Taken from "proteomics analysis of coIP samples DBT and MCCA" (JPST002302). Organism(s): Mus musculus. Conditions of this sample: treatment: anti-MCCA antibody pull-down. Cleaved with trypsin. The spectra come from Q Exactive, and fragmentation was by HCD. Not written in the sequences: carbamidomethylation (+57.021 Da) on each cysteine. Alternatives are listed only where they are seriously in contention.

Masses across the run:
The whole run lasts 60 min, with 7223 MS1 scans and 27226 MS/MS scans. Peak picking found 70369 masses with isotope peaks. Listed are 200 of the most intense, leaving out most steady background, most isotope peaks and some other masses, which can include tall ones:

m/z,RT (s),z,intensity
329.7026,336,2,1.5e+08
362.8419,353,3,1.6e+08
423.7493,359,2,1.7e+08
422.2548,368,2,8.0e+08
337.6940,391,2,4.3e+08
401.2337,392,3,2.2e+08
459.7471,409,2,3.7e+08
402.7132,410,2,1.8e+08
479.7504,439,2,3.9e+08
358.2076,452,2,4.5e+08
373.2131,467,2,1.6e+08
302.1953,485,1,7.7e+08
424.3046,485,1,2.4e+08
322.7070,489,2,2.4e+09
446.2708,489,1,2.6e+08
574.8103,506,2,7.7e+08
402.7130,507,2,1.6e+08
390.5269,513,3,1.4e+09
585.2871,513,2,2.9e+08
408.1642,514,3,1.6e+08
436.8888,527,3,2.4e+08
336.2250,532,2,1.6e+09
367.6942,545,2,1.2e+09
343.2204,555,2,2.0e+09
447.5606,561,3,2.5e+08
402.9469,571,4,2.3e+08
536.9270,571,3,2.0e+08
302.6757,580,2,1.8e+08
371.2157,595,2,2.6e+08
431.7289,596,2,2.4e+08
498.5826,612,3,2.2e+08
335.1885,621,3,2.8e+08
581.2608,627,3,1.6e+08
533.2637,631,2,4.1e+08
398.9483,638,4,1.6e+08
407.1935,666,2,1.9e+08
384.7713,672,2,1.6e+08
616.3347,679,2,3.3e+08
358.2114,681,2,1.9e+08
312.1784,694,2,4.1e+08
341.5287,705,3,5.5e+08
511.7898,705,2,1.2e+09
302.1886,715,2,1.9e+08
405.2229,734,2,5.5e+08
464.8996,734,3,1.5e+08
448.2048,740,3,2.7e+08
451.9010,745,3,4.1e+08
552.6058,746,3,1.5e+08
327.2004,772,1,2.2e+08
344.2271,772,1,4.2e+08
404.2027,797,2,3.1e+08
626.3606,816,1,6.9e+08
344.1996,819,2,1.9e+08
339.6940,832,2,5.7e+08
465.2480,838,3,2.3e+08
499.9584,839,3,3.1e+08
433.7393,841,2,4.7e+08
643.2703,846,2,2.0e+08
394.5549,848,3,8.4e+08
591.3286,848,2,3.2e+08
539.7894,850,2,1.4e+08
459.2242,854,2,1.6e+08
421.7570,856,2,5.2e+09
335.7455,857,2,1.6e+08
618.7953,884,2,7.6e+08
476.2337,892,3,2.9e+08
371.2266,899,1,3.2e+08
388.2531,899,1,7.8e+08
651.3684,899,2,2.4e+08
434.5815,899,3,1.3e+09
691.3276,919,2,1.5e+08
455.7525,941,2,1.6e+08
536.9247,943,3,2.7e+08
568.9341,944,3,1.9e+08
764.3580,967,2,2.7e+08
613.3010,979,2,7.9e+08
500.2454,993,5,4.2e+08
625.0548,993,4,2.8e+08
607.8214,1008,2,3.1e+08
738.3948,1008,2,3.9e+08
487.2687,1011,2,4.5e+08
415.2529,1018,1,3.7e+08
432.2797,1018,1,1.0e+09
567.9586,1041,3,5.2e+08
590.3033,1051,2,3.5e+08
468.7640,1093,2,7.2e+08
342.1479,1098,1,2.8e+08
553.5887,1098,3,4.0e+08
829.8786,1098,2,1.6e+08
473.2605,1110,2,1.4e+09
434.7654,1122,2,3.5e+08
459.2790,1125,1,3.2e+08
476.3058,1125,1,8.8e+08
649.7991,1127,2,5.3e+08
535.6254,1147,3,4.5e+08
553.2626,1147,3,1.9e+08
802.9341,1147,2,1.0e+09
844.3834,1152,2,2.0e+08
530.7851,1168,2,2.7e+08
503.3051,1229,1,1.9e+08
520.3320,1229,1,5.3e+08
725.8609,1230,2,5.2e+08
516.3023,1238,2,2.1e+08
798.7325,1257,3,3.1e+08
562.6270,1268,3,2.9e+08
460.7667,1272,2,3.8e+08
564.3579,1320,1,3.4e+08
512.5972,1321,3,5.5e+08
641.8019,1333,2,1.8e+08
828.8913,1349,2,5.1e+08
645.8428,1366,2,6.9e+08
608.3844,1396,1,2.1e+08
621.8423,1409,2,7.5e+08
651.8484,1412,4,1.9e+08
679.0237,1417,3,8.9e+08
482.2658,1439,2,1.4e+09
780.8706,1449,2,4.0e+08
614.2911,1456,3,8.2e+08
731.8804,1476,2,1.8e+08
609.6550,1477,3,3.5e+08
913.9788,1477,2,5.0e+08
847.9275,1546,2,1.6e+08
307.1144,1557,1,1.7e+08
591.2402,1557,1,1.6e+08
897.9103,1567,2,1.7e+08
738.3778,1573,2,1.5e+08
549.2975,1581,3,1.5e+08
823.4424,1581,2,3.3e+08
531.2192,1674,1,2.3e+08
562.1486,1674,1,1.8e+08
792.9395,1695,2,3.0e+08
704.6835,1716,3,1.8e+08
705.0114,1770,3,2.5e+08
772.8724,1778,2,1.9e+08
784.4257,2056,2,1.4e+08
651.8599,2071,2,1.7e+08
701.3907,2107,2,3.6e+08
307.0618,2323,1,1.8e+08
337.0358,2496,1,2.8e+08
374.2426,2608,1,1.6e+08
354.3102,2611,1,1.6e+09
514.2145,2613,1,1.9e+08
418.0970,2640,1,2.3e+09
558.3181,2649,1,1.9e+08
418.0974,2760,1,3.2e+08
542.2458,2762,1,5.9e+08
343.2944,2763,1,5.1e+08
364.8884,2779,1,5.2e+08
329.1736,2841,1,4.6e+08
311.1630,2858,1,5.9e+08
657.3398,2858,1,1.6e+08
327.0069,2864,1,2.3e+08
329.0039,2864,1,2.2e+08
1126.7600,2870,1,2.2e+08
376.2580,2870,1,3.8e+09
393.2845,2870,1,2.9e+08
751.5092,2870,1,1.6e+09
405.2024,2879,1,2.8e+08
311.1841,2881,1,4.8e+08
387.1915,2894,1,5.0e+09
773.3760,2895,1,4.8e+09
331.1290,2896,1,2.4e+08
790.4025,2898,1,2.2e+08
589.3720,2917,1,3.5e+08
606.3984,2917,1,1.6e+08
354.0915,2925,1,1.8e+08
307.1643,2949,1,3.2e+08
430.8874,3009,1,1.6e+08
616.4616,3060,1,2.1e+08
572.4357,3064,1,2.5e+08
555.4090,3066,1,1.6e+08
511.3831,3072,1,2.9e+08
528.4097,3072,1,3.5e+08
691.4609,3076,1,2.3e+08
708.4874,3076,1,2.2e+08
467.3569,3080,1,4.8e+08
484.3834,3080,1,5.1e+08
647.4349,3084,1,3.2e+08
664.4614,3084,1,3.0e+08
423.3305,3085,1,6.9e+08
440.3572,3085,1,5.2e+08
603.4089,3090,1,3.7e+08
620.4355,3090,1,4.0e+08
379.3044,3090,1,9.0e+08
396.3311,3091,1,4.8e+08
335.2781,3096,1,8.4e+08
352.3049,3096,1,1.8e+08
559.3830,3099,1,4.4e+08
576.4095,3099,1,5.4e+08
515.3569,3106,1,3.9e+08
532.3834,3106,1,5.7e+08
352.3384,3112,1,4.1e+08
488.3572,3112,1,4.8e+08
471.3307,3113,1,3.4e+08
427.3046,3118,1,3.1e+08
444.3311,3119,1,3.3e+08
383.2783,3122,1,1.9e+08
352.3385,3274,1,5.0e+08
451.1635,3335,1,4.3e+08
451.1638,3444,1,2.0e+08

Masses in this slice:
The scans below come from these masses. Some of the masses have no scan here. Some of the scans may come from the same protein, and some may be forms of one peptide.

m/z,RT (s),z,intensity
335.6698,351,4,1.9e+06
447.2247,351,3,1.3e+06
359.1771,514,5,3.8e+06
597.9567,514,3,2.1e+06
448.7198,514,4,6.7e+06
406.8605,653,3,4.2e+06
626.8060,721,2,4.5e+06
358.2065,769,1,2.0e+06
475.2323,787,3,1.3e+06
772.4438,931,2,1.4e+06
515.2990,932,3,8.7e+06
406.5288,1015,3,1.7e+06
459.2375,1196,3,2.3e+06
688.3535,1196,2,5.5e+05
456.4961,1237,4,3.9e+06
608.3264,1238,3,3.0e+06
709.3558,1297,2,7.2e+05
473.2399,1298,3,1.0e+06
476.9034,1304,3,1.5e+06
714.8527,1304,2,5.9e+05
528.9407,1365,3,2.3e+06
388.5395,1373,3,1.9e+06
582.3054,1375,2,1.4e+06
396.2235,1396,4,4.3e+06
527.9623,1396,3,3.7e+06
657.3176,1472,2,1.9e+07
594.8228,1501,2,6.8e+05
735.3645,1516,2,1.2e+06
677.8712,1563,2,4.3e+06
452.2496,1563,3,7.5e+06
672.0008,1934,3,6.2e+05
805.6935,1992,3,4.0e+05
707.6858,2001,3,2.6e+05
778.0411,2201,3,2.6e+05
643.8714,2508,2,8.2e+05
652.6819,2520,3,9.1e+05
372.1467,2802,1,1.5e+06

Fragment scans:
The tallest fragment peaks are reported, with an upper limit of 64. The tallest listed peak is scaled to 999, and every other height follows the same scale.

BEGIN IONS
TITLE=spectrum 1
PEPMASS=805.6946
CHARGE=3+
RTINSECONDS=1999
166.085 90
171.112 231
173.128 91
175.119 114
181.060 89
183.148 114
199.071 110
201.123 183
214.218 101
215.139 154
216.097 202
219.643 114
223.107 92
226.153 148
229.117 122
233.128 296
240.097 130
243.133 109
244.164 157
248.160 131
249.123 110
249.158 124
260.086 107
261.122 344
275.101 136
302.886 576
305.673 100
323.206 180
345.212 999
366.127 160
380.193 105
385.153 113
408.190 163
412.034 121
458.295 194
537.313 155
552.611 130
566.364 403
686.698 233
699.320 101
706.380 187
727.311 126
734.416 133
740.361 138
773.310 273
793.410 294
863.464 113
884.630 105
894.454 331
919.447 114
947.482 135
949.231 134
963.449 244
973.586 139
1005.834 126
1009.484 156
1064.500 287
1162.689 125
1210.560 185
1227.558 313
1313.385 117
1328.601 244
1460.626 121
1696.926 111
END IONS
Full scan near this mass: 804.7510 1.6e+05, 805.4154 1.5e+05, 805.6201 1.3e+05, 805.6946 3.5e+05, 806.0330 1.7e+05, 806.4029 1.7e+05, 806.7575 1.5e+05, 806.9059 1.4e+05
What each peak is: 248.16 = y2 +TK, 345.21 = y3 +P, 458.30 = y4 +I, 706.38 = y6 +TM[Oxidation], 793.41 = y7 +S, 894.45 = y8 +T, 1009.48 = y9 +D, 1210.56 = y12 +GSG, 699.32 = y19³⁺, 727.31 = b6, 260.09 = int(SGD), 366.13 = int(SYD), 408.19 = int(FPY), 773.31 = int(PYFSYD)
Best match: N[Deamidated]GFPYFSYDLGSGDTSTM[Oxidation]IPTK
Match confidence: highly likely
From: Laminin subunit alpha-2 (Lama2, Q60675)

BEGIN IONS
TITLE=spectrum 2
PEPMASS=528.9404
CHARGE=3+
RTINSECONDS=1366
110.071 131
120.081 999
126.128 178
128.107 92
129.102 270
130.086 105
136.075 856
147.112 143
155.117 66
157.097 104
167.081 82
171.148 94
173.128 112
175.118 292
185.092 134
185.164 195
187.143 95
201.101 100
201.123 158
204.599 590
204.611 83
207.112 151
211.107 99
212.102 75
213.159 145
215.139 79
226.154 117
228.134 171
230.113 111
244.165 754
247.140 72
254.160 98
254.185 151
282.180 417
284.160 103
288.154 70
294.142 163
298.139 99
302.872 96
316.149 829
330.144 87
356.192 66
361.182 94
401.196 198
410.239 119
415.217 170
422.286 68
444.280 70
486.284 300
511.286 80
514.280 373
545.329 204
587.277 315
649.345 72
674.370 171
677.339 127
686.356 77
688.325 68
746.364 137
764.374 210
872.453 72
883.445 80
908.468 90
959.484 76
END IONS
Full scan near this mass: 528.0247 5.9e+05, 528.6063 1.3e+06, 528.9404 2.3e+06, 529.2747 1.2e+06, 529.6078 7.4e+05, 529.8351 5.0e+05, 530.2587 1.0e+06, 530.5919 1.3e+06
What each peak is: 147.11 = y1 +K, 244.17 = y2 +P, 444.28 = y4 +SL, 545.33 = y5 +T, 674.37 = y6 +Q[Deamidated], 908.47 = y8 +SF, 254.16 = b2 +RP, 401.20 = b3 +M[Oxidation], 201.10 = b3²⁺, 514.28 = b4 +L, 677.34 = b5 +Y, 764.37 = b6 +S, 129.10 = y1-H2O, 130.09 = y1-NH3, 226.15 = y2-H2O, 746.36 = b6-H2O, 486.28 = a4, 649.35 = a5, 120.08 = immonium F, 136.08 = immonium Y
Best match: RPM[Oxidation]LYSFQ[Deamidated]TSLPK
Match confidence: almost certain
From: Carnitine O-palmitoyltransferase 1, muscle isoform (Cpt1b, Q924X2)

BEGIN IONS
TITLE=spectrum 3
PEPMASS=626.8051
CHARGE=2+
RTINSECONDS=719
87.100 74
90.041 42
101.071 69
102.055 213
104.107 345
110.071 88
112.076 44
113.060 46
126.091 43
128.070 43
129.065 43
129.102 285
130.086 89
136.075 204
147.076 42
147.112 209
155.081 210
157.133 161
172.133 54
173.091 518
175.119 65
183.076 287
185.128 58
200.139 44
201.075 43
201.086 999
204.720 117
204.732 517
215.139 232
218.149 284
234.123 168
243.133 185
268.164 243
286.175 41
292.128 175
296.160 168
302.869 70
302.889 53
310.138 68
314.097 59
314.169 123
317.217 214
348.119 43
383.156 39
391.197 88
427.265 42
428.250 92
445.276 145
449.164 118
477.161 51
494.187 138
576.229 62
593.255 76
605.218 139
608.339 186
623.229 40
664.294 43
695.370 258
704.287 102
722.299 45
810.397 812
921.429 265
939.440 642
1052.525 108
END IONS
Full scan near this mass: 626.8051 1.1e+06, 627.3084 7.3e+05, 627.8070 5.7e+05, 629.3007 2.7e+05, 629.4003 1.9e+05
What each peak is: 147.11 = y1 +K, 218.15 = y2 +A, 317.22 = y3 +V, 445.28 = y4 +Q, 608.34 = y5 +Y, 695.37 = y6 +S, 810.40 = y7 +N[Deamidated], 939.44 = y8 +E, 1052.53 = y9 +I, 201.09 = b2 +EA, 314.17 = b3 +I, 129.10 = y1-H2O, 130.09 = y1-NH3, 200.14 = y2-H2O, 427.27 = y4-H2O, 428.25 = y4-NH3, 921.43 = y8-H2O, 183.08 = b2-H2O, 296.16 = b3-H2O, 102.06 = a1, 173.09 = a2, 286.18 = a3, 157.13 = int(AI-CO), 185.13 = int(AI), 215.14 = int(IE-CO), 243.13 = int(IE), 292.13 = int(YQ), 391.20 = int(YQV), 494.19 = int(N[Deamidated]SYQ), 101.07 = immonium Q, 136.08 = immonium Y
Best match: EAIEN[Deamidated]SYQVAK
Match confidence: almost certain
From: Carnitine O-palmitoyltransferase 1, muscle isoform (Cpt1b, Q924X2)

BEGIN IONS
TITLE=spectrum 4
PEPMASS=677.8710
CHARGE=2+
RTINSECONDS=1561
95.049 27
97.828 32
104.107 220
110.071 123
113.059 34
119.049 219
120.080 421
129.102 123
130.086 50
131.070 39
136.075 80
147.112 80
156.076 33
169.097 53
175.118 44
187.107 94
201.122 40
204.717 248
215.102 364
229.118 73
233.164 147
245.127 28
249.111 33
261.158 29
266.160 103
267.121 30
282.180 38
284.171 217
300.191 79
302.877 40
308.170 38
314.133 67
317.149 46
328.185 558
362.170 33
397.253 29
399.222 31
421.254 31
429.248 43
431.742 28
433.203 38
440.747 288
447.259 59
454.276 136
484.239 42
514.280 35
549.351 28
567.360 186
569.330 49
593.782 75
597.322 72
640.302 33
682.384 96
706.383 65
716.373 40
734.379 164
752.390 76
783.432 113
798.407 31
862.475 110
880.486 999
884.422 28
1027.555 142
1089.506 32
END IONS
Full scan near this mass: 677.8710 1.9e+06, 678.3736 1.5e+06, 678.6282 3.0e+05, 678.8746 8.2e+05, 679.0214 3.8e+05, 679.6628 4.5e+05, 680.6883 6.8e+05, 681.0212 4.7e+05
What each peak is: 147.11 = y1 +K, 284.17 = y2 +H, 397.25 = y3 +L, 454.28 = y4 +G, 567.36 = y5 +I, 682.38 = y6 +D, 783.43 = y7 +T, 880.49 = y8 +P, 440.75 = y8²⁺, 1027.56 = y9 +F, 514.28 = y9²⁺, 215.10 = b2 +VD, 328.19 = b3 +L, 129.10 = y1-H2O, 130.09 = y1-NH3, 266.16 = y2-H2O, 862.48 = y8-H2O, 431.74 = y8-H2O²⁺, 187.11 = a2, 300.19 = a3, 201.12 = int(DL-CO), 229.12 = int(DL), 233.16 = int(LF-CO), 245.13 = int(FP), 261.16 = int(LF), 308.17 = int(GLH), 314.13 = int(PTD), 399.22 = int(DIGL), 421.25 = int(IGLH), 484.24 = int(PTDIG), 597.32 = int(PTDIGL), 110.07 = immonium H, 120.08 = immonium F
Best match: VDLFPTDIGLHK
Match confidence: almost certain
From: Protein-glutamine gamma-glutamyltransferase 2 (Tgm2, P21981)

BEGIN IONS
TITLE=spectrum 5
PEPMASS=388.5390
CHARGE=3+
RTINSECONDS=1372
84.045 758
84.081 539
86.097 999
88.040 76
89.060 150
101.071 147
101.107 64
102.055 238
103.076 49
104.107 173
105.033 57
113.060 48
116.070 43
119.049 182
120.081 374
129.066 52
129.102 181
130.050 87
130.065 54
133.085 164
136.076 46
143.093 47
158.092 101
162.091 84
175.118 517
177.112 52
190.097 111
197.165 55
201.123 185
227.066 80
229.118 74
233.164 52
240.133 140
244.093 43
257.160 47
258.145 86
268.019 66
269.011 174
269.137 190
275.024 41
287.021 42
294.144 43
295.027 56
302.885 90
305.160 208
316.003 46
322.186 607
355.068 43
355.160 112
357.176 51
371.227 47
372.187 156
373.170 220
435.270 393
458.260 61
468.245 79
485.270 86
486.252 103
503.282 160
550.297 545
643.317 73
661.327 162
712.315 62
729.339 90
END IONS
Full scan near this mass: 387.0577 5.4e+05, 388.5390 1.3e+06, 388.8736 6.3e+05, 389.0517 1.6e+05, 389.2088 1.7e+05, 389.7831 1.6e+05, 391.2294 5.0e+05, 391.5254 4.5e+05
What each peak is: 175.12 = y1 +R, 322.19 = y2 +F, 435.27 = y3 +L, 550.30 = y4 +D, 257.16 = b2 +KQ, 372.19 = b3 +D, 485.27 = b4 +L, 729.34 = b6 +Q[Deamidated]D, 158.09 = y1-NH3, 305.16 = y2-NH3, 661.33 = y5-H2O, 240.13 = b2-NH3, 120.08 = b2-H2O²⁺, 355.16 = b3-NH3, 468.25 = b4-NH3, 712.32 = b6-NH3, 101.11 = a1, 201.12 = int(DL-CO), 229.12 = int(DL), 244.09 = int(QD), 357.18 = int(QDL), 84.05 = immonium Q-NH3, 84.08 = immonium K-NH3, 86.10 = immonium L/I, 88.04 = immonium D, 101.07 = immonium Q
Best match: KQDLQ[Deamidated]DLFR
Match confidence: more likely than not
Other possibilities: KQ[Deamidated]DLQDLFR (less likely)
From: Carnitine O-palmitoyltransferase 1, muscle isoform (Cpt1b, Q924X2)

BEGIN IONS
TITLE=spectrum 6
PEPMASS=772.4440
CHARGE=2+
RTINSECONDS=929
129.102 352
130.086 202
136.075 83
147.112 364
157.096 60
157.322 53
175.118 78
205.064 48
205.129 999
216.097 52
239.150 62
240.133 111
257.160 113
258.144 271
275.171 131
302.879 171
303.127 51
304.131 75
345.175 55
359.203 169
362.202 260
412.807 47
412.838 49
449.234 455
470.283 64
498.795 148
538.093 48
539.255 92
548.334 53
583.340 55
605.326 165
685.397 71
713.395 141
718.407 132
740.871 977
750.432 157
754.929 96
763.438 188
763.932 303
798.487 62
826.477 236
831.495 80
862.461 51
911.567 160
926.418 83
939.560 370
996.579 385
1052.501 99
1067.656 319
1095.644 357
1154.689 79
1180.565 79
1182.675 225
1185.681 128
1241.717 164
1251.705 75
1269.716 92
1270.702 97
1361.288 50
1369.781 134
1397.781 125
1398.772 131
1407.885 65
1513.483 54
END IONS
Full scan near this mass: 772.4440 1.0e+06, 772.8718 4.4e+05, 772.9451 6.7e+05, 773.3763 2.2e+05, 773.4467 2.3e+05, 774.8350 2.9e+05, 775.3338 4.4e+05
What each peak is: 147.11 = y1 +K, 275.17 = y2 +Q, 362.20 = y3 +S, 449.23 = y4 +S, 605.33 = y6 +GV, 718.41 = y7 +L, 831.50 = y8 +L, 1185.68 = y12, 359.20 = b3 +TTR, 713.40 = b7, 826.48 = b8 +L, 939.56 = b9 +L, 470.28 = b9²⁺, 996.58 = b10 +G, 498.80 = b10²⁺, 1095.64 = b11 +V, 548.33 = b11²⁺, 1182.68 = b12 +S, 1269.72 = b13 +S, 1397.78 = b14 +Q, 129.10 = y1-H2O, 130.09 = y1-NH3, 257.16 = y2-H2O, 258.14 = y2-NH3, 345.18 = y3-NH3, 583.34 = b12-NH3²⁺, 1251.71 = b13-H2O, 685.40 = a7, 798.49 = a8, 911.57 = a9, 1067.66 = a11, 1154.69 = a12, 1241.72 = a13, 1369.78 = a14, 763.44 = precursor-H2O²⁺, 763.93 = precursor-NH3²⁺, 157.10 = int(GV), 216.10 = int(SQ), 303.13 = int(SSQ), 1398.77 = b14+i
Best match: TTRPTGVLLGVSSQK
Match confidence: almost certain
From: Laminin subunit alpha-2 (Lama2, Q60675)

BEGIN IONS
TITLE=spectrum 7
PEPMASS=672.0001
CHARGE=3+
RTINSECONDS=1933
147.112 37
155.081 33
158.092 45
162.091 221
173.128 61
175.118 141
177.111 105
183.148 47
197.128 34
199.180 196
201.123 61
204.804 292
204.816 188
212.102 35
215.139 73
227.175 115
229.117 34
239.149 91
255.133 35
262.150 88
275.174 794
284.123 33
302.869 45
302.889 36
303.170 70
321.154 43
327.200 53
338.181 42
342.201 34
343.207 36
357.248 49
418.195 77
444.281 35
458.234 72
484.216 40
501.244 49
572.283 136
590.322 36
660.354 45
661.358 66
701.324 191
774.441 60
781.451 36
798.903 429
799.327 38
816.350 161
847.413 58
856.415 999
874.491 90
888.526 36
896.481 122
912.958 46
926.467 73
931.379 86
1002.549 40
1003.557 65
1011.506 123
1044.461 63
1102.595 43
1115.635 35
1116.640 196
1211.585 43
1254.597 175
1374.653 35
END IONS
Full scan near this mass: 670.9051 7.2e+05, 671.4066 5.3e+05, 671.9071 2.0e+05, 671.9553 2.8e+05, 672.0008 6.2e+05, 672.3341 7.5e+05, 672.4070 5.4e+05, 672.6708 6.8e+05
What each peak is: 175.12 = y1 +R, 338.18 = y2 +Y, 501.24 = y3 +Y, 572.28 = y4 +A, 701.32 = y5 +E, 816.35 = y6 +D, 931.38 = y7 +D, 1044.46 = y8 +L, 1254.60 = y10 +PL, 798.90 = y13²⁺ +SVR, 856.42 = y14²⁺ +D, 912.96 = y15²⁺ +L, 303.17 = b2 +[Delta:H(2)C(2)]-YL, 418.20 = b3 +D, 158.09 = y1-NH3, 321.15 = y2-NH3, 484.22 = y3-NH3, 799.33 = y6-NH3, 847.41 = y14-H2O²⁺, 162.09 = a1, 275.17 = a2, 199.18 = int(LL-CO), 201.12 = int(LD-CO), 227.18 = int(LL), 229.12 = int(LD), 342.20 = int(LLD), 343.21 = int(SVR), 458.23 = int(DSVR)
Best match: [Delta:H(2)C(2)]-YLDSVRPLLDDEAYYR
Match confidence: highly likely
From: Carnitine O-palmitoyltransferase 1, muscle isoform (Cpt1b, Q924X2)

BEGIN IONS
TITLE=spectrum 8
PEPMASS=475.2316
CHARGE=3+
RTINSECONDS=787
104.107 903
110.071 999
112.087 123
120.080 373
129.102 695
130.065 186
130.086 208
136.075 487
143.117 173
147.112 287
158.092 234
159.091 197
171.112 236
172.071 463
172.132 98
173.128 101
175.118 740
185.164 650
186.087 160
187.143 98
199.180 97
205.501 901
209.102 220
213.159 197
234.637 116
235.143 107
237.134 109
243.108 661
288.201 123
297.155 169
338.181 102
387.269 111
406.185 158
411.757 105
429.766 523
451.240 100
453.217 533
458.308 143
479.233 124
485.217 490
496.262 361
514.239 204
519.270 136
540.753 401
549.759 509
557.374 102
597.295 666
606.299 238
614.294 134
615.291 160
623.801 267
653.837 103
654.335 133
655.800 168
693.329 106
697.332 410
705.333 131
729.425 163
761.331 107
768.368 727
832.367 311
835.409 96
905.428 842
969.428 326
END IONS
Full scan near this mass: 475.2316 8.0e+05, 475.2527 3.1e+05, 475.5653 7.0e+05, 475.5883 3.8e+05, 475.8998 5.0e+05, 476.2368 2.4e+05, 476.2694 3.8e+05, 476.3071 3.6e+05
What each peak is: 175.12 = y1 +R, 338.18 = y2 +Y, 485.22 = y3 +M[Oxidation], 761.33 = y5 +M[Dioxidation]I, 832.37 = y6 +A, 969.43 = y7 +H, 655.80 = y11²⁺, 171.11 = b2 +LG, 158.09 = y1-NH3, 697.33 = y5-CH4SO, 768.37 = y6-CH4SO, 905.43 = y7-CH4SO, 623.80 = y11-CH4SO²⁺, 143.12 = a2, 243.11 = int(GNA), 110.07 = immonium H, 112.09 = immonium R-NH3, 136.08 = immonium Y
Best match: LGNAVHAM[Dioxidation]IM[Oxidation]YR
Match confidence: highly likely
From: Carnitine O-palmitoyltransferase 1, muscle isoform (Cpt1b, Q924X2)

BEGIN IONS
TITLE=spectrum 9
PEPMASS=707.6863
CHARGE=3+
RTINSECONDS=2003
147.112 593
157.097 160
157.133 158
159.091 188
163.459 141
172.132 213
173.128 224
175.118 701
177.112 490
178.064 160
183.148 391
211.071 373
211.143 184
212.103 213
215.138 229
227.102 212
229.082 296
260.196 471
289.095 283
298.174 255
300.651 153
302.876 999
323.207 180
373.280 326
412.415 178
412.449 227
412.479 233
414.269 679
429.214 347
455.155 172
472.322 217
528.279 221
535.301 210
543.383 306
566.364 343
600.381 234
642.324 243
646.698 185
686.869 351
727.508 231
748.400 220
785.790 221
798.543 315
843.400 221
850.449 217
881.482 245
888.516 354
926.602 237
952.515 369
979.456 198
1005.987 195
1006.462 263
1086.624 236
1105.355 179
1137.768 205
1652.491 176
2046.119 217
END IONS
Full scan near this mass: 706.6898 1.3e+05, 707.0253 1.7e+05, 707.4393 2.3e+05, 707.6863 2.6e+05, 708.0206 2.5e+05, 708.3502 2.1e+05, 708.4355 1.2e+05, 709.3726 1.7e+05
What each peak is: 147.11 = y1 +K, 260.20 = y2 +I, 373.28 = y3 +L, 881.48 = y7, 952.52 = y8 +A, 298.17 = b3 +SPL, 429.21 = b4 +M, 528.28 = b5 +V, 642.32 = b6 +N, 843.40 = b8 +SN, 1006.46 = b9 +Y, 888.52 = y8-CH4SO, 157.10 = a2
Best match: SPLMVNSNYYAM[Oxidation]DFVLIK
Match confidence: almost certain
From: Carnitine O-palmitoyltransferase 1, muscle isoform (Cpt1b, Q924X2)

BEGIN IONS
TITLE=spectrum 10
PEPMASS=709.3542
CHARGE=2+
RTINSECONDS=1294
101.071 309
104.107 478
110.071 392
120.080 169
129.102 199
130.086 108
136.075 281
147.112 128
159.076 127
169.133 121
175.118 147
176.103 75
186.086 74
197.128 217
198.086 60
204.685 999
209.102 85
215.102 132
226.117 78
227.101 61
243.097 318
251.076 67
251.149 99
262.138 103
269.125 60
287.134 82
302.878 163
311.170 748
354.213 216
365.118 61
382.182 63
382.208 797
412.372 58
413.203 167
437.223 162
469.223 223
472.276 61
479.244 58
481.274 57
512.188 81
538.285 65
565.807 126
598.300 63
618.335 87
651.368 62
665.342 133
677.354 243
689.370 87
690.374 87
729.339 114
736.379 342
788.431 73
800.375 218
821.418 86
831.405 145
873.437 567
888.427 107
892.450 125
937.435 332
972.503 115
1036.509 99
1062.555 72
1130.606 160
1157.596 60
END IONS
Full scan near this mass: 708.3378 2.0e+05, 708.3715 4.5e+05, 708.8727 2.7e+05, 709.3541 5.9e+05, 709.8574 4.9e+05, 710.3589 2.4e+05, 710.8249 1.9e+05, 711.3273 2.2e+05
What each peak is: 175.12 = y1 +R, 598.30 = y4 +IM[Oxidation]Y, 729.34 = y5 +M, 800.38 = y6 +A, 937.44 = y7 +H, 469.22 = y7²⁺, 1036.51 = y8 +V, 197.13 = b2 +[Delta:H(2)C(2)]-LG, 311.17 = b3 +N, 382.21 = b4 +A, 481.27 = b5 +V, 618.34 = b6 +H, 689.37 = b7 +A, 665.34 = y5-CH4SO, 736.38 = y6-CH4SO, 873.44 = y7-CH4SO, 437.22 = y7-CH4SO²⁺, 972.50 = y8-CH4SO, 169.13 = a2, 354.21 = a4, 677.35 = precursor-CH4SO²⁺, 110.07 = immonium H, 136.08 = immonium Y
Best match: [Delta:H(2)C(2)]-LGNAVHAMIM[Oxidation]YR
Match confidence: highly likely
From: Carnitine O-palmitoyltransferase 1, muscle isoform (Cpt1b, Q924X2)

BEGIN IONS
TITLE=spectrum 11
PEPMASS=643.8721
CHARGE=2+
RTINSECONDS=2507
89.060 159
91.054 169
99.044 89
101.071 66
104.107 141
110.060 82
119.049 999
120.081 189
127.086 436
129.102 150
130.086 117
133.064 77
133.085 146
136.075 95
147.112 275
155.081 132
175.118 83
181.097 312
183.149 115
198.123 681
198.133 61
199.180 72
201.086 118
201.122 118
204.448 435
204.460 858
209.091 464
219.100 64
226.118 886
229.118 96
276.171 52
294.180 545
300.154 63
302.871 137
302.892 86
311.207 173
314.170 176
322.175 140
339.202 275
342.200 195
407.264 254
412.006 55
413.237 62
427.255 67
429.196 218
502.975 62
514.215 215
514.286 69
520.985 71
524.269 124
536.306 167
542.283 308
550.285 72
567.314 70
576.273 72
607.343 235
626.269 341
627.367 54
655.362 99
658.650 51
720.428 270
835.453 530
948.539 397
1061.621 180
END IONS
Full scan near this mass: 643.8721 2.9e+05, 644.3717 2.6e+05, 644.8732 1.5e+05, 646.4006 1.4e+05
What each peak is: 147.11 = y1 +K, 294.18 = y2 +F, 407.26 = y3 +L, 536.31 = y4 +E, 607.34 = y5 +A, 720.43 = y6 +I, 835.45 = y7 +D, 948.54 = y8 +L, 1061.62 = y9 +L, 155.08 = b1 +[Delta:H(2)C(2)]-Q, 226.12 = b2 +A, 339.20 = b3 +L, 567.31 = b5 +LD, 129.10 = y1-H2O, 130.09 = y1-NH3, 276.17 = y2-H2O, 209.09 = b2-NH3, 322.18 = b3-NH3, 550.29 = b5-NH3, 127.09 = a1, 198.12 = a2, 311.21 = a3, 201.09 = int(AE), 201.12 = int(LD-CO), 229.12 = int(LD), 300.15 = int(DIA), 314.17 = int(IAE), 342.20 = int(LLD), 413.24 = int(ALLD), 427.26 = int(IAEL), 429.20 = int(DIAE), 101.07 = immonium Q, 120.08 = immonium F
Best match: [Delta:H(2)C(2)]-QALLDIAELFK
Match confidence: highly likely
From: Carnitine O-palmitoyltransferase 1, muscle isoform (Cpt1b, Q924X2)

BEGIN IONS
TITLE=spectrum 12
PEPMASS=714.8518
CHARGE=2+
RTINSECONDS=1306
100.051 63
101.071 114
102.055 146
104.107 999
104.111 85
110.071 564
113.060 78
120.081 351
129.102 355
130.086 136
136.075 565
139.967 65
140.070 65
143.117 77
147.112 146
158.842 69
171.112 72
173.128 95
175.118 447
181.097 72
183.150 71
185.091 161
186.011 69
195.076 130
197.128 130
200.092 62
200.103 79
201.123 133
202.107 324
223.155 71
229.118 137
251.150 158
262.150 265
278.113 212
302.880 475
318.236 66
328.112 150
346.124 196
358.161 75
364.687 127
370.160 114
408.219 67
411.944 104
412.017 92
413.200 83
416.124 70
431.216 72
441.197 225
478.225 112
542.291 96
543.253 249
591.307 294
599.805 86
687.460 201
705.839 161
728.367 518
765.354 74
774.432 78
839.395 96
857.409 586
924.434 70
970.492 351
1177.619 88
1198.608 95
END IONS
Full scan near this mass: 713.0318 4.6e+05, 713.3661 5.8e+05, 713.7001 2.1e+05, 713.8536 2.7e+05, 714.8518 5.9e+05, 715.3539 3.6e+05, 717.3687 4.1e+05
What each peak is: 175.12 = y1 +R, 262.15 = y2 +S, 478.23 = y4 +SE, 591.31 = y5 +L, 728.37 = y6 +H, 364.69 = y6²⁺, 857.41 = y7 +Q[Deamidated], 970.49 = y8 +L, 542.29 = y9²⁺ +L, 1198.61 = y10 +D, 599.81 = y10²⁺, 346.12 = b3 +ETD, 839.40 = y7-H2O, 328.11 = b3-H2O, 441.20 = b4-H2O, 102.06 = a1, 705.84 = precursor-H2O²⁺, 110.07 = immonium H
Best match: ETDLLQ[Deamidated]HLSESR
Match confidence: almost certain
From: Carnitine O-palmitoyltransferase 1, muscle isoform (Cpt1b, Q924X2)

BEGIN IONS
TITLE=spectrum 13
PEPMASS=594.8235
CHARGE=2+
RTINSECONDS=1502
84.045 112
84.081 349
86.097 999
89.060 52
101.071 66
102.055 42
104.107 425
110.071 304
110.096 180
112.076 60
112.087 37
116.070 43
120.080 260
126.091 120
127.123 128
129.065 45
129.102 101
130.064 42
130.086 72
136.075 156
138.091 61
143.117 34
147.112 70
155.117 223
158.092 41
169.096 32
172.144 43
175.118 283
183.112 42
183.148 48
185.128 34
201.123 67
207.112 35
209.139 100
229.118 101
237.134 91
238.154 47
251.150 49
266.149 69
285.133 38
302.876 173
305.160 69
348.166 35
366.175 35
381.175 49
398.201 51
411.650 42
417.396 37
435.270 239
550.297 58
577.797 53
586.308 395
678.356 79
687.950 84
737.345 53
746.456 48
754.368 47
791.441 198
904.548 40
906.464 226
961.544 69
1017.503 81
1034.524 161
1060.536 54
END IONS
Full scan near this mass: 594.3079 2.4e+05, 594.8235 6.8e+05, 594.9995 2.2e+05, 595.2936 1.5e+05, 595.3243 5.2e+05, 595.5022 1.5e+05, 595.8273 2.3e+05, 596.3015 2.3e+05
What each peak is: 175.12 = y1 +R, 435.27 = y3 +LF, 550.30 = y4 +D, 678.36 = y5 +Q, 791.44 = y6 +L, 906.46 = y7 +D, 1034.52 = y8 +Q, 155.12 = b1 +[Delta:H(2)C(2)]-K, 398.20 = b3 +QD, 754.37 = b6 +LQD, 158.09 = y1-NH3, 305.16 = y2-NH3, 1017.50 = y8-NH3, 266.15 = b2-NH3, 381.18 = b3-NH3, 737.35 = b6-NH3, 127.12 = a1, 586.31 = precursor-NH3²⁺, 201.12 = int(DL-CO), 229.12 = int(DL), 84.05 = immonium Q-NH3, 84.08 = immonium K-NH3, 86.10 = immonium L/I, 101.07 = immonium Q, 112.09 = immonium R-NH3, 120.08 = immonium F
Best match: [Delta:H(2)C(2)]-KQDLQDLFR
Match confidence: highly likely
From: Carnitine O-palmitoyltransferase 1, muscle isoform (Cpt1b, Q924X2)

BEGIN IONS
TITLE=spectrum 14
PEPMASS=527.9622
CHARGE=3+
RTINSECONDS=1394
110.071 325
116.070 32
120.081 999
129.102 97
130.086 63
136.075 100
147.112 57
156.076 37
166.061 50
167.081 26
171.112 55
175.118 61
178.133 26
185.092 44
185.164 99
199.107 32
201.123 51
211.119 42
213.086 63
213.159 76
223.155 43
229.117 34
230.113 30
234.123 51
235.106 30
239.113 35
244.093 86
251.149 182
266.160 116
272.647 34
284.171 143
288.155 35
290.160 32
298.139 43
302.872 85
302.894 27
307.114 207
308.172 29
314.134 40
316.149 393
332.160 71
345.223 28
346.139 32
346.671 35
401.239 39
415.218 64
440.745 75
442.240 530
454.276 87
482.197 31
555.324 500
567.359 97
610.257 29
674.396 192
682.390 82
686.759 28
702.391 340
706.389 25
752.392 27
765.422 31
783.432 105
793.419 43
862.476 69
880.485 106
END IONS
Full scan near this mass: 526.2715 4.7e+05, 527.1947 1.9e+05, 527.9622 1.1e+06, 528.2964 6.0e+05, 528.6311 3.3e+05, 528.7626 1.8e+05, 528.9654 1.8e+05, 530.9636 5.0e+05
Compared with scan 4, this peptide measures about 227.14 Da heavier. The peaks in common include scan 4's y1, y2, y4, y5, y6, y7, y8 and y8²⁺. Moved by the same mass: scan 4's b2 to 442.24 (b4 here), b3 to 555.32 (b5 here).
What each peak is: 147.11 = y1 +K, 284.17 = y2 +H, 454.28 = y4 +GL, 567.36 = y5 +I, 682.39 = y6 +D, 783.43 = y7 +T, 880.49 = y8 +P, 440.75 = y8²⁺, 442.24 = b4, 555.32 = b5 +L, 702.39 = b6 +F, 129.10 = y1-H2O, 130.09 = y1-NH3, 266.16 = y2-H2O, 765.42 = y7-H2O, 862.48 = y8-H2O, 211.12 = b2-NH3, 674.40 = a6, 171.11 = int(IG), 199.11 = int(PT), 201.12 = int(DL-CO), 223.16 = int(LH-CO), 229.12 = int(DL), 251.15 = int(LH), 308.17 = int(GLH), 314.13 = int(PTD), 110.07 = immonium H, 120.08 = immonium F
Best match: ARVDLFPTDIGLHK
Match confidence: almost certain
From: Protein-glutamine gamma-glutamyltransferase 2 (Tgm2, P21981)

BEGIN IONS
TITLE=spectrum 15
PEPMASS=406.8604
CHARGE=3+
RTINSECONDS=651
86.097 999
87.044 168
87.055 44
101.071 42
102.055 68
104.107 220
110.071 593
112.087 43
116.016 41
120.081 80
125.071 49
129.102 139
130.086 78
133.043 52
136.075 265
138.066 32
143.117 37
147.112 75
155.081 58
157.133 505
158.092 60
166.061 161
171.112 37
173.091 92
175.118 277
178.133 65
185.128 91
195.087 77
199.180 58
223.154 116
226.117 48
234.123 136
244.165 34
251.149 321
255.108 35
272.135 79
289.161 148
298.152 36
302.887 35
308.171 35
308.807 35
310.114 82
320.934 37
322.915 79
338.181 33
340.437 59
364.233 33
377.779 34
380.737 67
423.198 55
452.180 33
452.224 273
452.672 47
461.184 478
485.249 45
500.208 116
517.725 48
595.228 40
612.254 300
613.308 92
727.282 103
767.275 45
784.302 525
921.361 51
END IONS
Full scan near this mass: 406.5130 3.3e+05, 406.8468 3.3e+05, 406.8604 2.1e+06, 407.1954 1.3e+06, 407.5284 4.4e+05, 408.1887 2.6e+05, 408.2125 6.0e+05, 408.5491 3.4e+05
What each peak is: 175.12 = y1 +R, 289.16 = y2 +N, 452.22 = y3 +Y, 612.25 = y4 +C, 727.28 = y5 +N[Deamidated], 784.30 = y6 +G, 921.36 = y7 +H, 461.18 = y7²⁺, 517.73 = y8²⁺ +L, 185.13 = b2 +AL, 158.09 = y1-NH3, 272.14 = y2-NH3, 595.23 = y4-NH3, 767.28 = y6-NH3, 452.67 = y7-NH3²⁺, 157.13 = a2, 195.09 = int(HG), 223.15 = int(LH-CO), 251.15 = int(LH), 308.17 = int(LHG), 310.11 = int(HGN[Deamidated]), 364.23 = int(LLH), 423.20 = int(LHGN[Deamidated]), 86.10 = immonium L/I, 87.06 = immonium N, 110.07 = immonium H, 112.09 = immonium R-NH3, 133.04 = immonium C(cam), 136.08 = immonium Y
Best match: ALLHGN[Deamidated]CYNR
Match confidence: almost certain
From: Carnitine O-palmitoyltransferase 1, muscle isoform (Cpt1b, Q924X2)

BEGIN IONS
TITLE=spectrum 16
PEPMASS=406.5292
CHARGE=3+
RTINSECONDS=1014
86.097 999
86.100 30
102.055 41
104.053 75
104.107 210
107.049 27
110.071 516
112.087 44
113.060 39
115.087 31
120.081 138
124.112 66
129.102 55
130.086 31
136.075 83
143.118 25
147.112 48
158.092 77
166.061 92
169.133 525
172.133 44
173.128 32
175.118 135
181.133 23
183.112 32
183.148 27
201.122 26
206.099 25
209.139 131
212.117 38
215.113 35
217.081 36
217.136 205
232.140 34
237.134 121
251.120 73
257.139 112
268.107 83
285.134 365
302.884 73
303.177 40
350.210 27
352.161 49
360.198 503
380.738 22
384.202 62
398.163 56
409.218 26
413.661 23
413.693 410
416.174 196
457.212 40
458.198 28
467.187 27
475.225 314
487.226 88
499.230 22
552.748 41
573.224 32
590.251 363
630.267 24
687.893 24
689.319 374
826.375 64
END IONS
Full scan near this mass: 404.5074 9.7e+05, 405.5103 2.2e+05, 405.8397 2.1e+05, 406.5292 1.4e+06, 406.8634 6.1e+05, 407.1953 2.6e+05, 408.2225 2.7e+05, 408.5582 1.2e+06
What each peak is: 175.12 = y1 +R, 232.14 = y2 +G, 303.18 = y3 +A, 360.20 = y4 +G, 475.23 = y5 +N[Deamidated], 590.25 = y6 +D, 689.32 = y7 +V, 826.38 = y8 +H, 413.69 = y8²⁺, 487.23 = y9²⁺ +F, 552.75 = y10²⁺ +M, 158.09 = y1-NH3, 215.11 = y2-NH3, 573.22 = y6-NH3, 217.14 = a2, 209.14 = int(HV-CO), 237.13 = int(HV), 257.14 = int(FH-CO), 285.13 = int(FH), 352.16 = int(HVD), 384.20 = int(FHV), 416.17 = int(MFH), 467.19 = int(HVDN[Deamidated]), 499.23 = int(FHVD), 86.10 = immonium L/I, 104.05 = immonium M, 110.07 = immonium H, 112.09 = immonium R-NH3, 120.08 = immonium F
Best match: LMFHVDN[Deamidated]GAGR
Match confidence: almost certain
From: Laminin subunit alpha-2 (Lama2, Q60675)

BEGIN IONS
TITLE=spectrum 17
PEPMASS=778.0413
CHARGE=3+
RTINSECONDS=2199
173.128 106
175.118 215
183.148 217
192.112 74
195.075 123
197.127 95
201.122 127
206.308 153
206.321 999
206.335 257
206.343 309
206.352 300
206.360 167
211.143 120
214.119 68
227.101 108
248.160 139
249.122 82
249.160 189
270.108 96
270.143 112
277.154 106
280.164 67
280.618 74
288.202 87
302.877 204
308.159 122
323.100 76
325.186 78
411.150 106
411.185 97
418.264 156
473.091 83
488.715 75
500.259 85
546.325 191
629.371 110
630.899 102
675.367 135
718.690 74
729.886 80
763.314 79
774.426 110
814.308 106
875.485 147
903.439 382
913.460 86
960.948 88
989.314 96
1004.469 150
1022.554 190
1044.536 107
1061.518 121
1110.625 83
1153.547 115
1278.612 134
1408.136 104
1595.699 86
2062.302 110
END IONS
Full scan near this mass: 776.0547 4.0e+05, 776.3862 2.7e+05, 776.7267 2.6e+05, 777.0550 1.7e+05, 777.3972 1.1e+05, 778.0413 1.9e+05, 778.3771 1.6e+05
What each peak is: 248.16 = y2 +TK, 418.26 = y4 +GL, 546.33 = y6 +GA, 675.37 = y7 +E, 774.43 = y8 +V, 875.49 = y9 +T, 1022.55 = y10 +F, 903.44 = y16²⁺, 960.95 = y17²⁺ +D, 1004.47 = y18²⁺ +S, 325.19 = b3 +NPL, 201.12 = y4-NH3²⁺, 195.08 = b2-NH3, 308.16 = b3-NH3
Best match: NPLSDPLYDCIFTVEGAGLTK, carrying a sodium ion in place of a proton (+21.982 Da) at an undetermined site
Match confidence: highly likely
From: Protein-glutamine gamma-glutamyltransferase 2 (Tgm2, P21981)

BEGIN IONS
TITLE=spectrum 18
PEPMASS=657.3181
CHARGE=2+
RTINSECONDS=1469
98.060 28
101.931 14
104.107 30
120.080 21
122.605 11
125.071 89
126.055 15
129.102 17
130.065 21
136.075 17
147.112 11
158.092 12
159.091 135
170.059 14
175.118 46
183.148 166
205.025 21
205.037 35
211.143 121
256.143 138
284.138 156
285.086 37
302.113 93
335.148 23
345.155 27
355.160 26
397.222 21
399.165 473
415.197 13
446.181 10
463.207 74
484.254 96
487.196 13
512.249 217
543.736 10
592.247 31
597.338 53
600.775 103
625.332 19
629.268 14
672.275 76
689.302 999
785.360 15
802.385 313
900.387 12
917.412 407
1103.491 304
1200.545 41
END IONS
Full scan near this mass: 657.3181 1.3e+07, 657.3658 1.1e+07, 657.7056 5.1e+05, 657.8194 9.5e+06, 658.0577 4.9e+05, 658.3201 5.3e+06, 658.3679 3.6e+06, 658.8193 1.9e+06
What each peak is: 175.12 = y1 +R, 335.15 = y2 +C, 463.21 = y3 +Q, 592.25 = y4 +E, 689.30 = y5 +P, 345.16 = y5²⁺, 802.39 = y6 +I, 917.41 = y7 +D, 1103.49 = y8 +W, 1200.55 = y9 +P, 600.78 = y9²⁺, 211.14 = b2 +LP, 397.22 = b3 +W, 512.25 = b4 +D, 625.33 = b5 +I, 158.09 = y1-NH3, 446.18 = y3-NH3, 672.28 = y5-NH3, 785.36 = y6-NH3, 900.39 = y7-NH3, 543.74 = y8-NH3²⁺, 183.15 = a2, 484.25 = a4, 597.34 = a5, 256.14 = int(PW-CO), 284.14 = int(PW), 302.11 = int(WD), 355.16 = int(PEQ), 399.17 = int(PWD), 415.20 = int(WDI), 159.09 = immonium W
Best match: LPWDIPEQCR
Match confidence: almost certain
From: Carnitine O-palmitoyltransferase 1, muscle isoform (Cpt1b, Q924X2)

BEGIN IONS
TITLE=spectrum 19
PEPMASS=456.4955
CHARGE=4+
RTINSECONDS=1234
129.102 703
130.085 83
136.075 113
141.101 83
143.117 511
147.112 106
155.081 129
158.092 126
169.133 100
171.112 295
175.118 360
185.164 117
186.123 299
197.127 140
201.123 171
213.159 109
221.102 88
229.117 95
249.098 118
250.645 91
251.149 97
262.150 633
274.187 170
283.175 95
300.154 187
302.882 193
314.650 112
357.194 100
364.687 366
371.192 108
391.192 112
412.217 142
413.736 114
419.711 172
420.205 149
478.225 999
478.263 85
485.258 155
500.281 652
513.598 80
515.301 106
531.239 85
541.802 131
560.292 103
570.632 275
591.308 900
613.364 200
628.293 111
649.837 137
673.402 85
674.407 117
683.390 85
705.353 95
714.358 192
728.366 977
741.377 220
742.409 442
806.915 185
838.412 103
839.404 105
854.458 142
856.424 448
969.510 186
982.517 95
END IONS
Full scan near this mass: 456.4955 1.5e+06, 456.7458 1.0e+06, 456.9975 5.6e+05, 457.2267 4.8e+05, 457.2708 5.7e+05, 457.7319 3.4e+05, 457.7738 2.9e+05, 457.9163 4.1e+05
Compared with scan 12, the neutral mass is about 394.26 Da heavier. Shared peaks include that scan's y1, y2, y4, y5, y6 and y6²⁺.
What each peak is: 175.12 = y1 +R, 262.15 = y2 +S, 391.19 = y3 +E, 478.23 = y4 +S, 591.31 = y5 +L, 728.37 = y6 +H, 364.69 = y6²⁺, 856.42 = y7 +Q, 969.51 = y8 +L, 485.26 = y8²⁺, 541.80 = y9²⁺ +L, 649.84 = y11²⁺ +TD, 714.36 = y12²⁺ +E, 806.92 = y14²⁺ +GK, 570.63 = y15³⁺ +P, 741.38 = b7, 371.19 = b7²⁺, 854.46 = b8 +L, 478.26 = b13³⁺, 158.09 = y1-NH3, 838.41 = y7-H2O, 839.40 = y7-NH3, 419.71 = y7-H2O²⁺, 420.21 = y7-NH3²⁺, 705.35 = y12-H2O²⁺, 155.08 = int(PG), 186.12 = int(GK), 201.12 = int(LS), 229.12 = int(DL), 251.15 = int(HL), 283.18 = int(PGK), 412.22 = int(PGKE), 628.29 = int(PGKETD)
Best match: IPGKETDLLQHLSESR
Match confidence: almost certain
From: Carnitine O-palmitoyltransferase 1, muscle isoform (Cpt1b, Q924X2)

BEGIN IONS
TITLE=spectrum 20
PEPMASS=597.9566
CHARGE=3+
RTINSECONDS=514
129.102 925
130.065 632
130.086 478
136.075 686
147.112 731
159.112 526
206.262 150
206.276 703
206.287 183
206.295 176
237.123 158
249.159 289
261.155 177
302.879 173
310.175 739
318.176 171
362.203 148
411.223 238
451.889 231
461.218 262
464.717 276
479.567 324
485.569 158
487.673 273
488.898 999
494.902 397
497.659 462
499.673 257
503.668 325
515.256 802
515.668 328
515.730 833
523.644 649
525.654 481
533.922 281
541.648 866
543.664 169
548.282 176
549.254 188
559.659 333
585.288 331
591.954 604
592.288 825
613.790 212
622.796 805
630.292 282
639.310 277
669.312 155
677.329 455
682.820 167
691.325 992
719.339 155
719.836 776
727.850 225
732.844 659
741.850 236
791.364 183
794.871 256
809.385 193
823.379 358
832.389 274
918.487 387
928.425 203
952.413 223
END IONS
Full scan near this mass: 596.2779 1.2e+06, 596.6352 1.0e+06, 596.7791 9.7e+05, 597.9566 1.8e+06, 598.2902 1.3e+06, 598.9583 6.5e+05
What each peak is: 147.11 = y1 +K, 310.18 = y2 +Y, 411.22 = y3 +T, 548.28 = y4 +H, 639.31 = y10²⁺, 515.26 = b5, 515.73 = b9²⁺, 622.80 = b11²⁺ +IT, 691.33 = b12²⁺ +H, 741.85 = b13²⁺ +T, 823.38 = b14²⁺ +Y, 129.10 = y1-H2O, 130.09 = y1-NH3, 794.87 = y13-NH3²⁺, 613.79 = b11-H2O²⁺, 732.84 = b13-H2O²⁺, 159.11 = a2, 591.95 = precursor-H2O³⁺, 592.29 = precursor-NH3³⁺, 136.08 = immonium Y
Best match: SVGRDDREDITHTYK
Match confidence: almost certain
From: Protein-glutamine gamma-glutamyltransferase 2 (Tgm2, P21981)

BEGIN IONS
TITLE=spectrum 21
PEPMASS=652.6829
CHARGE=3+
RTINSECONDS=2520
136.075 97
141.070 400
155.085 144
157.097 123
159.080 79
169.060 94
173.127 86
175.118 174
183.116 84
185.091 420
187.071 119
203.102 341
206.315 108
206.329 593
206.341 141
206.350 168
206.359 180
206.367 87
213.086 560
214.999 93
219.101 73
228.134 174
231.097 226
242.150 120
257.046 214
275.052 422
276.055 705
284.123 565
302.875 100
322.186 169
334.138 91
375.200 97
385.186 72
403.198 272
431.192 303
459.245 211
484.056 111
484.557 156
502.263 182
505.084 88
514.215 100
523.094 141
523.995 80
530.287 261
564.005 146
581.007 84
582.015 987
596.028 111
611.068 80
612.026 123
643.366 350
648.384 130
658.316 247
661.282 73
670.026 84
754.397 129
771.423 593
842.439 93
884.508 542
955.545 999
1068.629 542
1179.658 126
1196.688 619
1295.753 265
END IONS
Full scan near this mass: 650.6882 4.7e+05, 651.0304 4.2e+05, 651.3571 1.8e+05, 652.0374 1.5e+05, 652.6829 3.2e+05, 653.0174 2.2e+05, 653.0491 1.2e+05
What each peak is: 175.12 = y1 +R, 322.19 = y2 +F, 459.25 = y3 +H, 530.29 = y4 +A, 643.37 = y5 +L, 771.42 = y6 +Q, 884.51 = y7 +L, 955.55 = y8 +A, 1068.63 = y9 +I, 1196.69 = y10 +Q, 1295.75 = y11 +V, 648.38 = y11²⁺, 231.10 = b2 +[Acetyl]-TS, 514.22 = b5 +PDA, 661.28 = b6 +F, 754.40 = y6-NH3, 1179.66 = y10-NH3, 213.09 = b2-H2O, 203.10 = a2, 157.10 = int(SP-CO), 185.09 = int(SP), 187.07 = int(DA), 228.13 = int(VQ), 242.15 = int(QI), 284.12 = int(PDA), 334.14 = int(DAF), 375.20 = int(FVQ), 431.19 = int(PDAF), 658.32 = int(PDAFVQ)
Best match: [Acetyl]-TSPDAFVQIALQLAHFR
Match confidence: highly likely
From: Carnitine O-palmitoyltransferase 1, muscle isoform (Cpt1b, Q924X2)

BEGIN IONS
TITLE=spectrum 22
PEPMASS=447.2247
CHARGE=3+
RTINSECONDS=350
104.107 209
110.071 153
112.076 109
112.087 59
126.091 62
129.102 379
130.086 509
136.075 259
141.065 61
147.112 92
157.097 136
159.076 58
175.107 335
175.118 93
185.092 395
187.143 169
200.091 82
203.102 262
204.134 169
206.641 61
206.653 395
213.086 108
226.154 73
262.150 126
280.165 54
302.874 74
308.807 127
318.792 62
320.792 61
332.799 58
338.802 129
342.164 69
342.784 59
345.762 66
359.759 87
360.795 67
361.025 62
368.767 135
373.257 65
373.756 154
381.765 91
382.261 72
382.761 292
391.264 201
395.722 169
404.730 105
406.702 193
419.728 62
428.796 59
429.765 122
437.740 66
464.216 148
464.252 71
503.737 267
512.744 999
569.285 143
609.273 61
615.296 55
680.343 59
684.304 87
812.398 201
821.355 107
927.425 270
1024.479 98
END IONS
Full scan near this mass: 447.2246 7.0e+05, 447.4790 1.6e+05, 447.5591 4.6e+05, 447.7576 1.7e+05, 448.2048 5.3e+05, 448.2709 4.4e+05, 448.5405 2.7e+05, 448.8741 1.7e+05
What each peak is: 147.11 = y1 +K, 204.13 = y2 +G, 812.40 = y7, 406.70 = y7²⁺, 927.43 = y8 +D, 464.22 = y8²⁺, 1024.48 = y9 +P, 512.74 = y9²⁺, 342.16 = y9³⁺, 569.29 = y10²⁺ +L, 203.10 = b2 +TT, 129.10 = y1-H2O, 130.09 = y1-NH3, 503.74 = y9-H2O²⁺, 185.09 = b2-H2O, 175.11 = a2, 213.09 = int(PD), 110.07 = immonium H, 112.09 = immonium R-NH3
Best match: TTLPDGHREEGK
Match confidence: almost certain
From: Junctophilin-2 (Jph2, Q9ET78)

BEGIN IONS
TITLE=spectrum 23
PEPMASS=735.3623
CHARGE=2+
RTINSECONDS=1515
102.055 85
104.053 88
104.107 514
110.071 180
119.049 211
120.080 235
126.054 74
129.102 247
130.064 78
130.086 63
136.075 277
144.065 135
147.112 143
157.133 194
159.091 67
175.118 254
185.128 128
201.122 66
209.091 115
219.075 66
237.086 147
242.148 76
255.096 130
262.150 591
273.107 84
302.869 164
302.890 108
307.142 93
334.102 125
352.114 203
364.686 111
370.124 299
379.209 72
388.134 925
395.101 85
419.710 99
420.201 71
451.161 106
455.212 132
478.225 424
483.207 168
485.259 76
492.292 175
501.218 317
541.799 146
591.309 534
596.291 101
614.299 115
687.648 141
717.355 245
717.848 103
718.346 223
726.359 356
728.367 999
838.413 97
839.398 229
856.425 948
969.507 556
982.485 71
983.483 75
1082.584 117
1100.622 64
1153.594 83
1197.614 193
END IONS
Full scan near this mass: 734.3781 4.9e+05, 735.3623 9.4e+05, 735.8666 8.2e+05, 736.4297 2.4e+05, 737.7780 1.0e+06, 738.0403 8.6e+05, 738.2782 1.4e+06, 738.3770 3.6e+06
Against scan 12, the neutral mass is about 41.02 Da heavier. Shared peaks include scan 12's y1, y2, y4, y5, y6 and y6²⁺.
What each peak is: 175.12 = y1 +R, 262.15 = y2 +S, 478.23 = y4 +SE, 591.31 = y5 +L, 728.37 = y6 +H, 364.69 = y6²⁺, 856.43 = y7 +Q, 969.51 = y8 +L, 485.26 = y8²⁺, 1082.58 = y9 +L, 541.80 = y9²⁺, 1197.61 = y10 +D, 273.11 = b2 +[Acetyl]-ET, 388.13 = b3 +D, 501.22 = b4 +L, 614.30 = b5 +L, 838.41 = y7-H2O, 839.40 = y7-NH3, 419.71 = y7-H2O²⁺, 420.20 = y7-NH3²⁺, 255.10 = b2-H2O, 370.12 = b3-H2O, 483.21 = b4-H2O, 596.29 = b5-H2O, 144.07 = a1, 726.36 = precursor-H2O²⁺, 201.12 = int(LS), 242.15 = int(LQ), 379.21 = int(LQH), 492.29 = int(LLQH), 102.06 = immonium E, 110.07 = immonium H
Best match: [Acetyl]-ETDLLQHLSESR
Match confidence: more likely than not
From: Carnitine O-palmitoyltransferase 1, muscle isoform (Cpt1b, Q924X2), if the peptide is right

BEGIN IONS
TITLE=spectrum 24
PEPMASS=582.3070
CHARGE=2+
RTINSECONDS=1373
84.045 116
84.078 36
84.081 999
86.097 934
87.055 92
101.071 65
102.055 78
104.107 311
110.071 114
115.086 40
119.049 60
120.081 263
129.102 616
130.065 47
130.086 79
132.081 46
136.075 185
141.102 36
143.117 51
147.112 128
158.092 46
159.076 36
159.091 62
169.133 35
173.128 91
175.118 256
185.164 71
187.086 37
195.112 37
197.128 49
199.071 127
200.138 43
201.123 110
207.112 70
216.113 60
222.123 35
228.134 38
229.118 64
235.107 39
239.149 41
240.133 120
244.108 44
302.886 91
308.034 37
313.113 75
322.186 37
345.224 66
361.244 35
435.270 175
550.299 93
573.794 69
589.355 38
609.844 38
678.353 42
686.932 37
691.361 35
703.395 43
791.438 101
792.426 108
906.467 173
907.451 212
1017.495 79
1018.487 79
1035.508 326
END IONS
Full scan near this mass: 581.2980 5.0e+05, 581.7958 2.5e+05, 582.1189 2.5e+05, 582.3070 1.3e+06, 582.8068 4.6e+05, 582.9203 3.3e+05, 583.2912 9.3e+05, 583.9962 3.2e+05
What each peak is: 175.12 = y1 +R, 322.19 = y2 +F, 435.27 = y3 +L, 550.30 = y4 +D, 678.35 = y5 +Q, 791.44 = y6 +L, 906.47 = y7 +D, 1035.51 = y8 +Q[Deamidated], 158.09 = y1-NH3, 1017.50 = y8-H2O, 1018.49 = y8-NH3, 240.13 = b2-H2O, 573.79 = precursor-NH3²⁺, 84.05 = immonium Q-NH3, 84.08 = immonium K-NH3, 86.10 = immonium L/I, 101.07 = immonium Q, 120.08 = immonium F
Best match: KQ[Deamidated]DLQDLFR
Match confidence: about even
Other possibilities: KQDLQ[Deamidated]DLFR (less likely)
From: Carnitine O-palmitoyltransferase 1, muscle isoform (Cpt1b, Q924X2), if the peptide is right

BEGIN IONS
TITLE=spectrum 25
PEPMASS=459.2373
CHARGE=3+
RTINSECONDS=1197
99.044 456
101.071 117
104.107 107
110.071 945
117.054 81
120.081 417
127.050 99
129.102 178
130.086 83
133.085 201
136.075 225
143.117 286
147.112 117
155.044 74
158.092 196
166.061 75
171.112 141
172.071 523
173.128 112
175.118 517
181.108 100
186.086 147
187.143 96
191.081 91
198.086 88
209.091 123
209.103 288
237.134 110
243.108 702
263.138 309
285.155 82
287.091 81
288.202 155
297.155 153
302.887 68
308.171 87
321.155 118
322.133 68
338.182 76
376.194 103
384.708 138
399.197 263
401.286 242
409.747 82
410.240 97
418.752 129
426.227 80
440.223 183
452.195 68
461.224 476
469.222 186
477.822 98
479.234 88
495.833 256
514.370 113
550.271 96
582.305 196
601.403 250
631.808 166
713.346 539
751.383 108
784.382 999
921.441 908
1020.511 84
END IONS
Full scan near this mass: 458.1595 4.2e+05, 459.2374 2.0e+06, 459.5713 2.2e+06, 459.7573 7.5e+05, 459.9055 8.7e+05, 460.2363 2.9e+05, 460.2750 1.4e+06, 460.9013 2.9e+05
Relative to scan 8, this peptide measures about 47.98 Da lighter. Shared peaks include scan 8's b2, y1 and y2. Shifted by that mass, divided by the ion's charge: that scan's y5 to 713.35, y6 to 784.38, y7 to 921.44, y11²⁺ to 631.81.
What each peak is: 175.12 = y1 +R, 338.18 = y2 +Y, 469.22 = y3 +M, 582.31 = y4 +I, 713.35 = y5 +M, 784.38 = y6 +A, 921.44 = y7 +H, 461.22 = y7²⁺, 1020.51 = y8 +V, 631.81 = y11²⁺ +GNA, 171.11 = b2 +LG, 285.16 = b3 +N, 158.09 = y1-NH3, 321.16 = y2-NH3, 452.20 = y3-NH3, 143.12 = a2, 172.07 = int(GN), 181.11 = int(HA-CO), 186.09 = int(NA), 209.10 = int(HA), 237.13 = int(VH), 243.11 = int(GNA), 308.17 = int(AVH), 110.07 = immonium H, 136.08 = immonium Y
Best match: LGNAVHAMIMYR
Match confidence: almost certain
From: Carnitine O-palmitoyltransferase 1, muscle isoform (Cpt1b, Q924X2)

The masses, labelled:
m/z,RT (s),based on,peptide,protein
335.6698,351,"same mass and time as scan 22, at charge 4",TTLPDGHREEGK,Jph2
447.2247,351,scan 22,TTLPDGHREEGK,Jph2
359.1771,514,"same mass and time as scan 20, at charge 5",SVGRDDREDITHTYK,Tgm2
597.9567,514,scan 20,SVGRDDREDITHTYK,Tgm2
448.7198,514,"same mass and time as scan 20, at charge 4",SVGRDDREDITHTYK,Tgm2
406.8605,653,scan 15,ALLHGN[Deamidated]CYNR,Cpt1b
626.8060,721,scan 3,EAIEN[Deamidated]SYQVAK,Cpt1b
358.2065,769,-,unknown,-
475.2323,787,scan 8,LGNAVHAM[Dioxidation]IM[Oxidation]YR,Cpt1b
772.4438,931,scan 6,TTRPTGVLLGVSSQK,Lama2
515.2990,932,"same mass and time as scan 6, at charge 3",TTRPTGVLLGVSSQK,Lama2
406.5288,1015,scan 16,LMFHVDN[Deamidated]GAGR,Lama2
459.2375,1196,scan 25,LGNAVHAMIMYR,Cpt1b
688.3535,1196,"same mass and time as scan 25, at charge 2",LGNAVHAMIMYR,Cpt1b
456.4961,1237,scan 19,IPGKETDLLQHLSESR,Cpt1b
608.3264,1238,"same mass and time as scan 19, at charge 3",IPGKETDLLQHLSESR,Cpt1b
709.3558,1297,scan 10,[Delta:H(2)C(2)]-LGNAVHAMIM[Oxidation]YR,Cpt1b
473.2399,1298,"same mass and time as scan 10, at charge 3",[Delta:H(2)C(2)]-LGNAVHAMIM[Oxidation]YR,Cpt1b
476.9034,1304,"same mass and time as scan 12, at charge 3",ETDLLQ[Deamidated]HLSESR,Cpt1b
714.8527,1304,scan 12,ETDLLQ[Deamidated]HLSESR,Cpt1b
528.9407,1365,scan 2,RPM[Oxidation]LYSFQ[Deamidated]TSLPK,Cpt1b
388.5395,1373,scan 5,KQDLQ[Deamidated]DLFR (site uncertain),Cpt1b
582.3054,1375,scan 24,KQ[Deamidated]DLQDLFR (only a guess),"Cpt1b, if the peptide is right"
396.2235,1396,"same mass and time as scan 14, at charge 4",ARVDLFPTDIGLHK,Tgm2
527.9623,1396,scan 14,ARVDLFPTDIGLHK,Tgm2
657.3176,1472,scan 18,LPWDIPEQCR,Cpt1b
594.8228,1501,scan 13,[Delta:H(2)C(2)]-KQDLQDLFR,Cpt1b
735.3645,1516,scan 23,[Acetyl]-ETDLLQHLSESR (uncertain),"Cpt1b, if the peptide is right"
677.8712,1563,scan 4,VDLFPTDIGLHK,Tgm2
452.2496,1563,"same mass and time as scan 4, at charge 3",VDLFPTDIGLHK,Tgm2
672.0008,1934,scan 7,[Delta:H(2)C(2)]-YLDSVRPLLDDEAYYR,Cpt1b
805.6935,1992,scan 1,N[Deamidated]GFPYFSYDLGSGDTSTM[Oxidation]IPTK,Lama2
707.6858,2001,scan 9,SPLMVNSNYYAM[Oxidation]DFVLIK,Cpt1b
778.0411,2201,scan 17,NPLSDPLYDCIFTVEGAGLTK with a sodium ion in place of a proton (+21.982 Da); the site is not settled,Tgm2
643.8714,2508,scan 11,[Delta:H(2)C(2)]-QALLDIAELFK,Cpt1b
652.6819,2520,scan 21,[Acetyl]-TSPDAFVQIALQLAHFR,Cpt1b
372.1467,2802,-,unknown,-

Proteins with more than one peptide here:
- Scans 1, 6 and 16: 3 peptides of Laminin subunit alpha-2 (Lama2, Q60675). These scans cover residues 2816-2837, 2966-2980 and 2993-3003 of its 3118 residues.
- Scans 2, 3, 5, 7, 8, 9, 10, 11, 12, 13, 15, 18, 19, 21 and 25: 12 peptides of Carnitine O-palmitoyltransferase 1, muscle isoform (Cpt1b, Q924X2). These scans cover residues 163-175, 188-203, 248-265, 274-285, 318-333, 442-451, 518-538, 564-580, 626-634 and 756-766 of its 772 residues. Scans 23 and 24 may belong here too.
- Scans 4, 14, 17 and 20: 4 peptides of Protein-glutamine gamma-glutamyltransferase 2 (Tgm2, P21981). These scans cover residues 430-444, 610-630 and 649-662 of its 686 residues.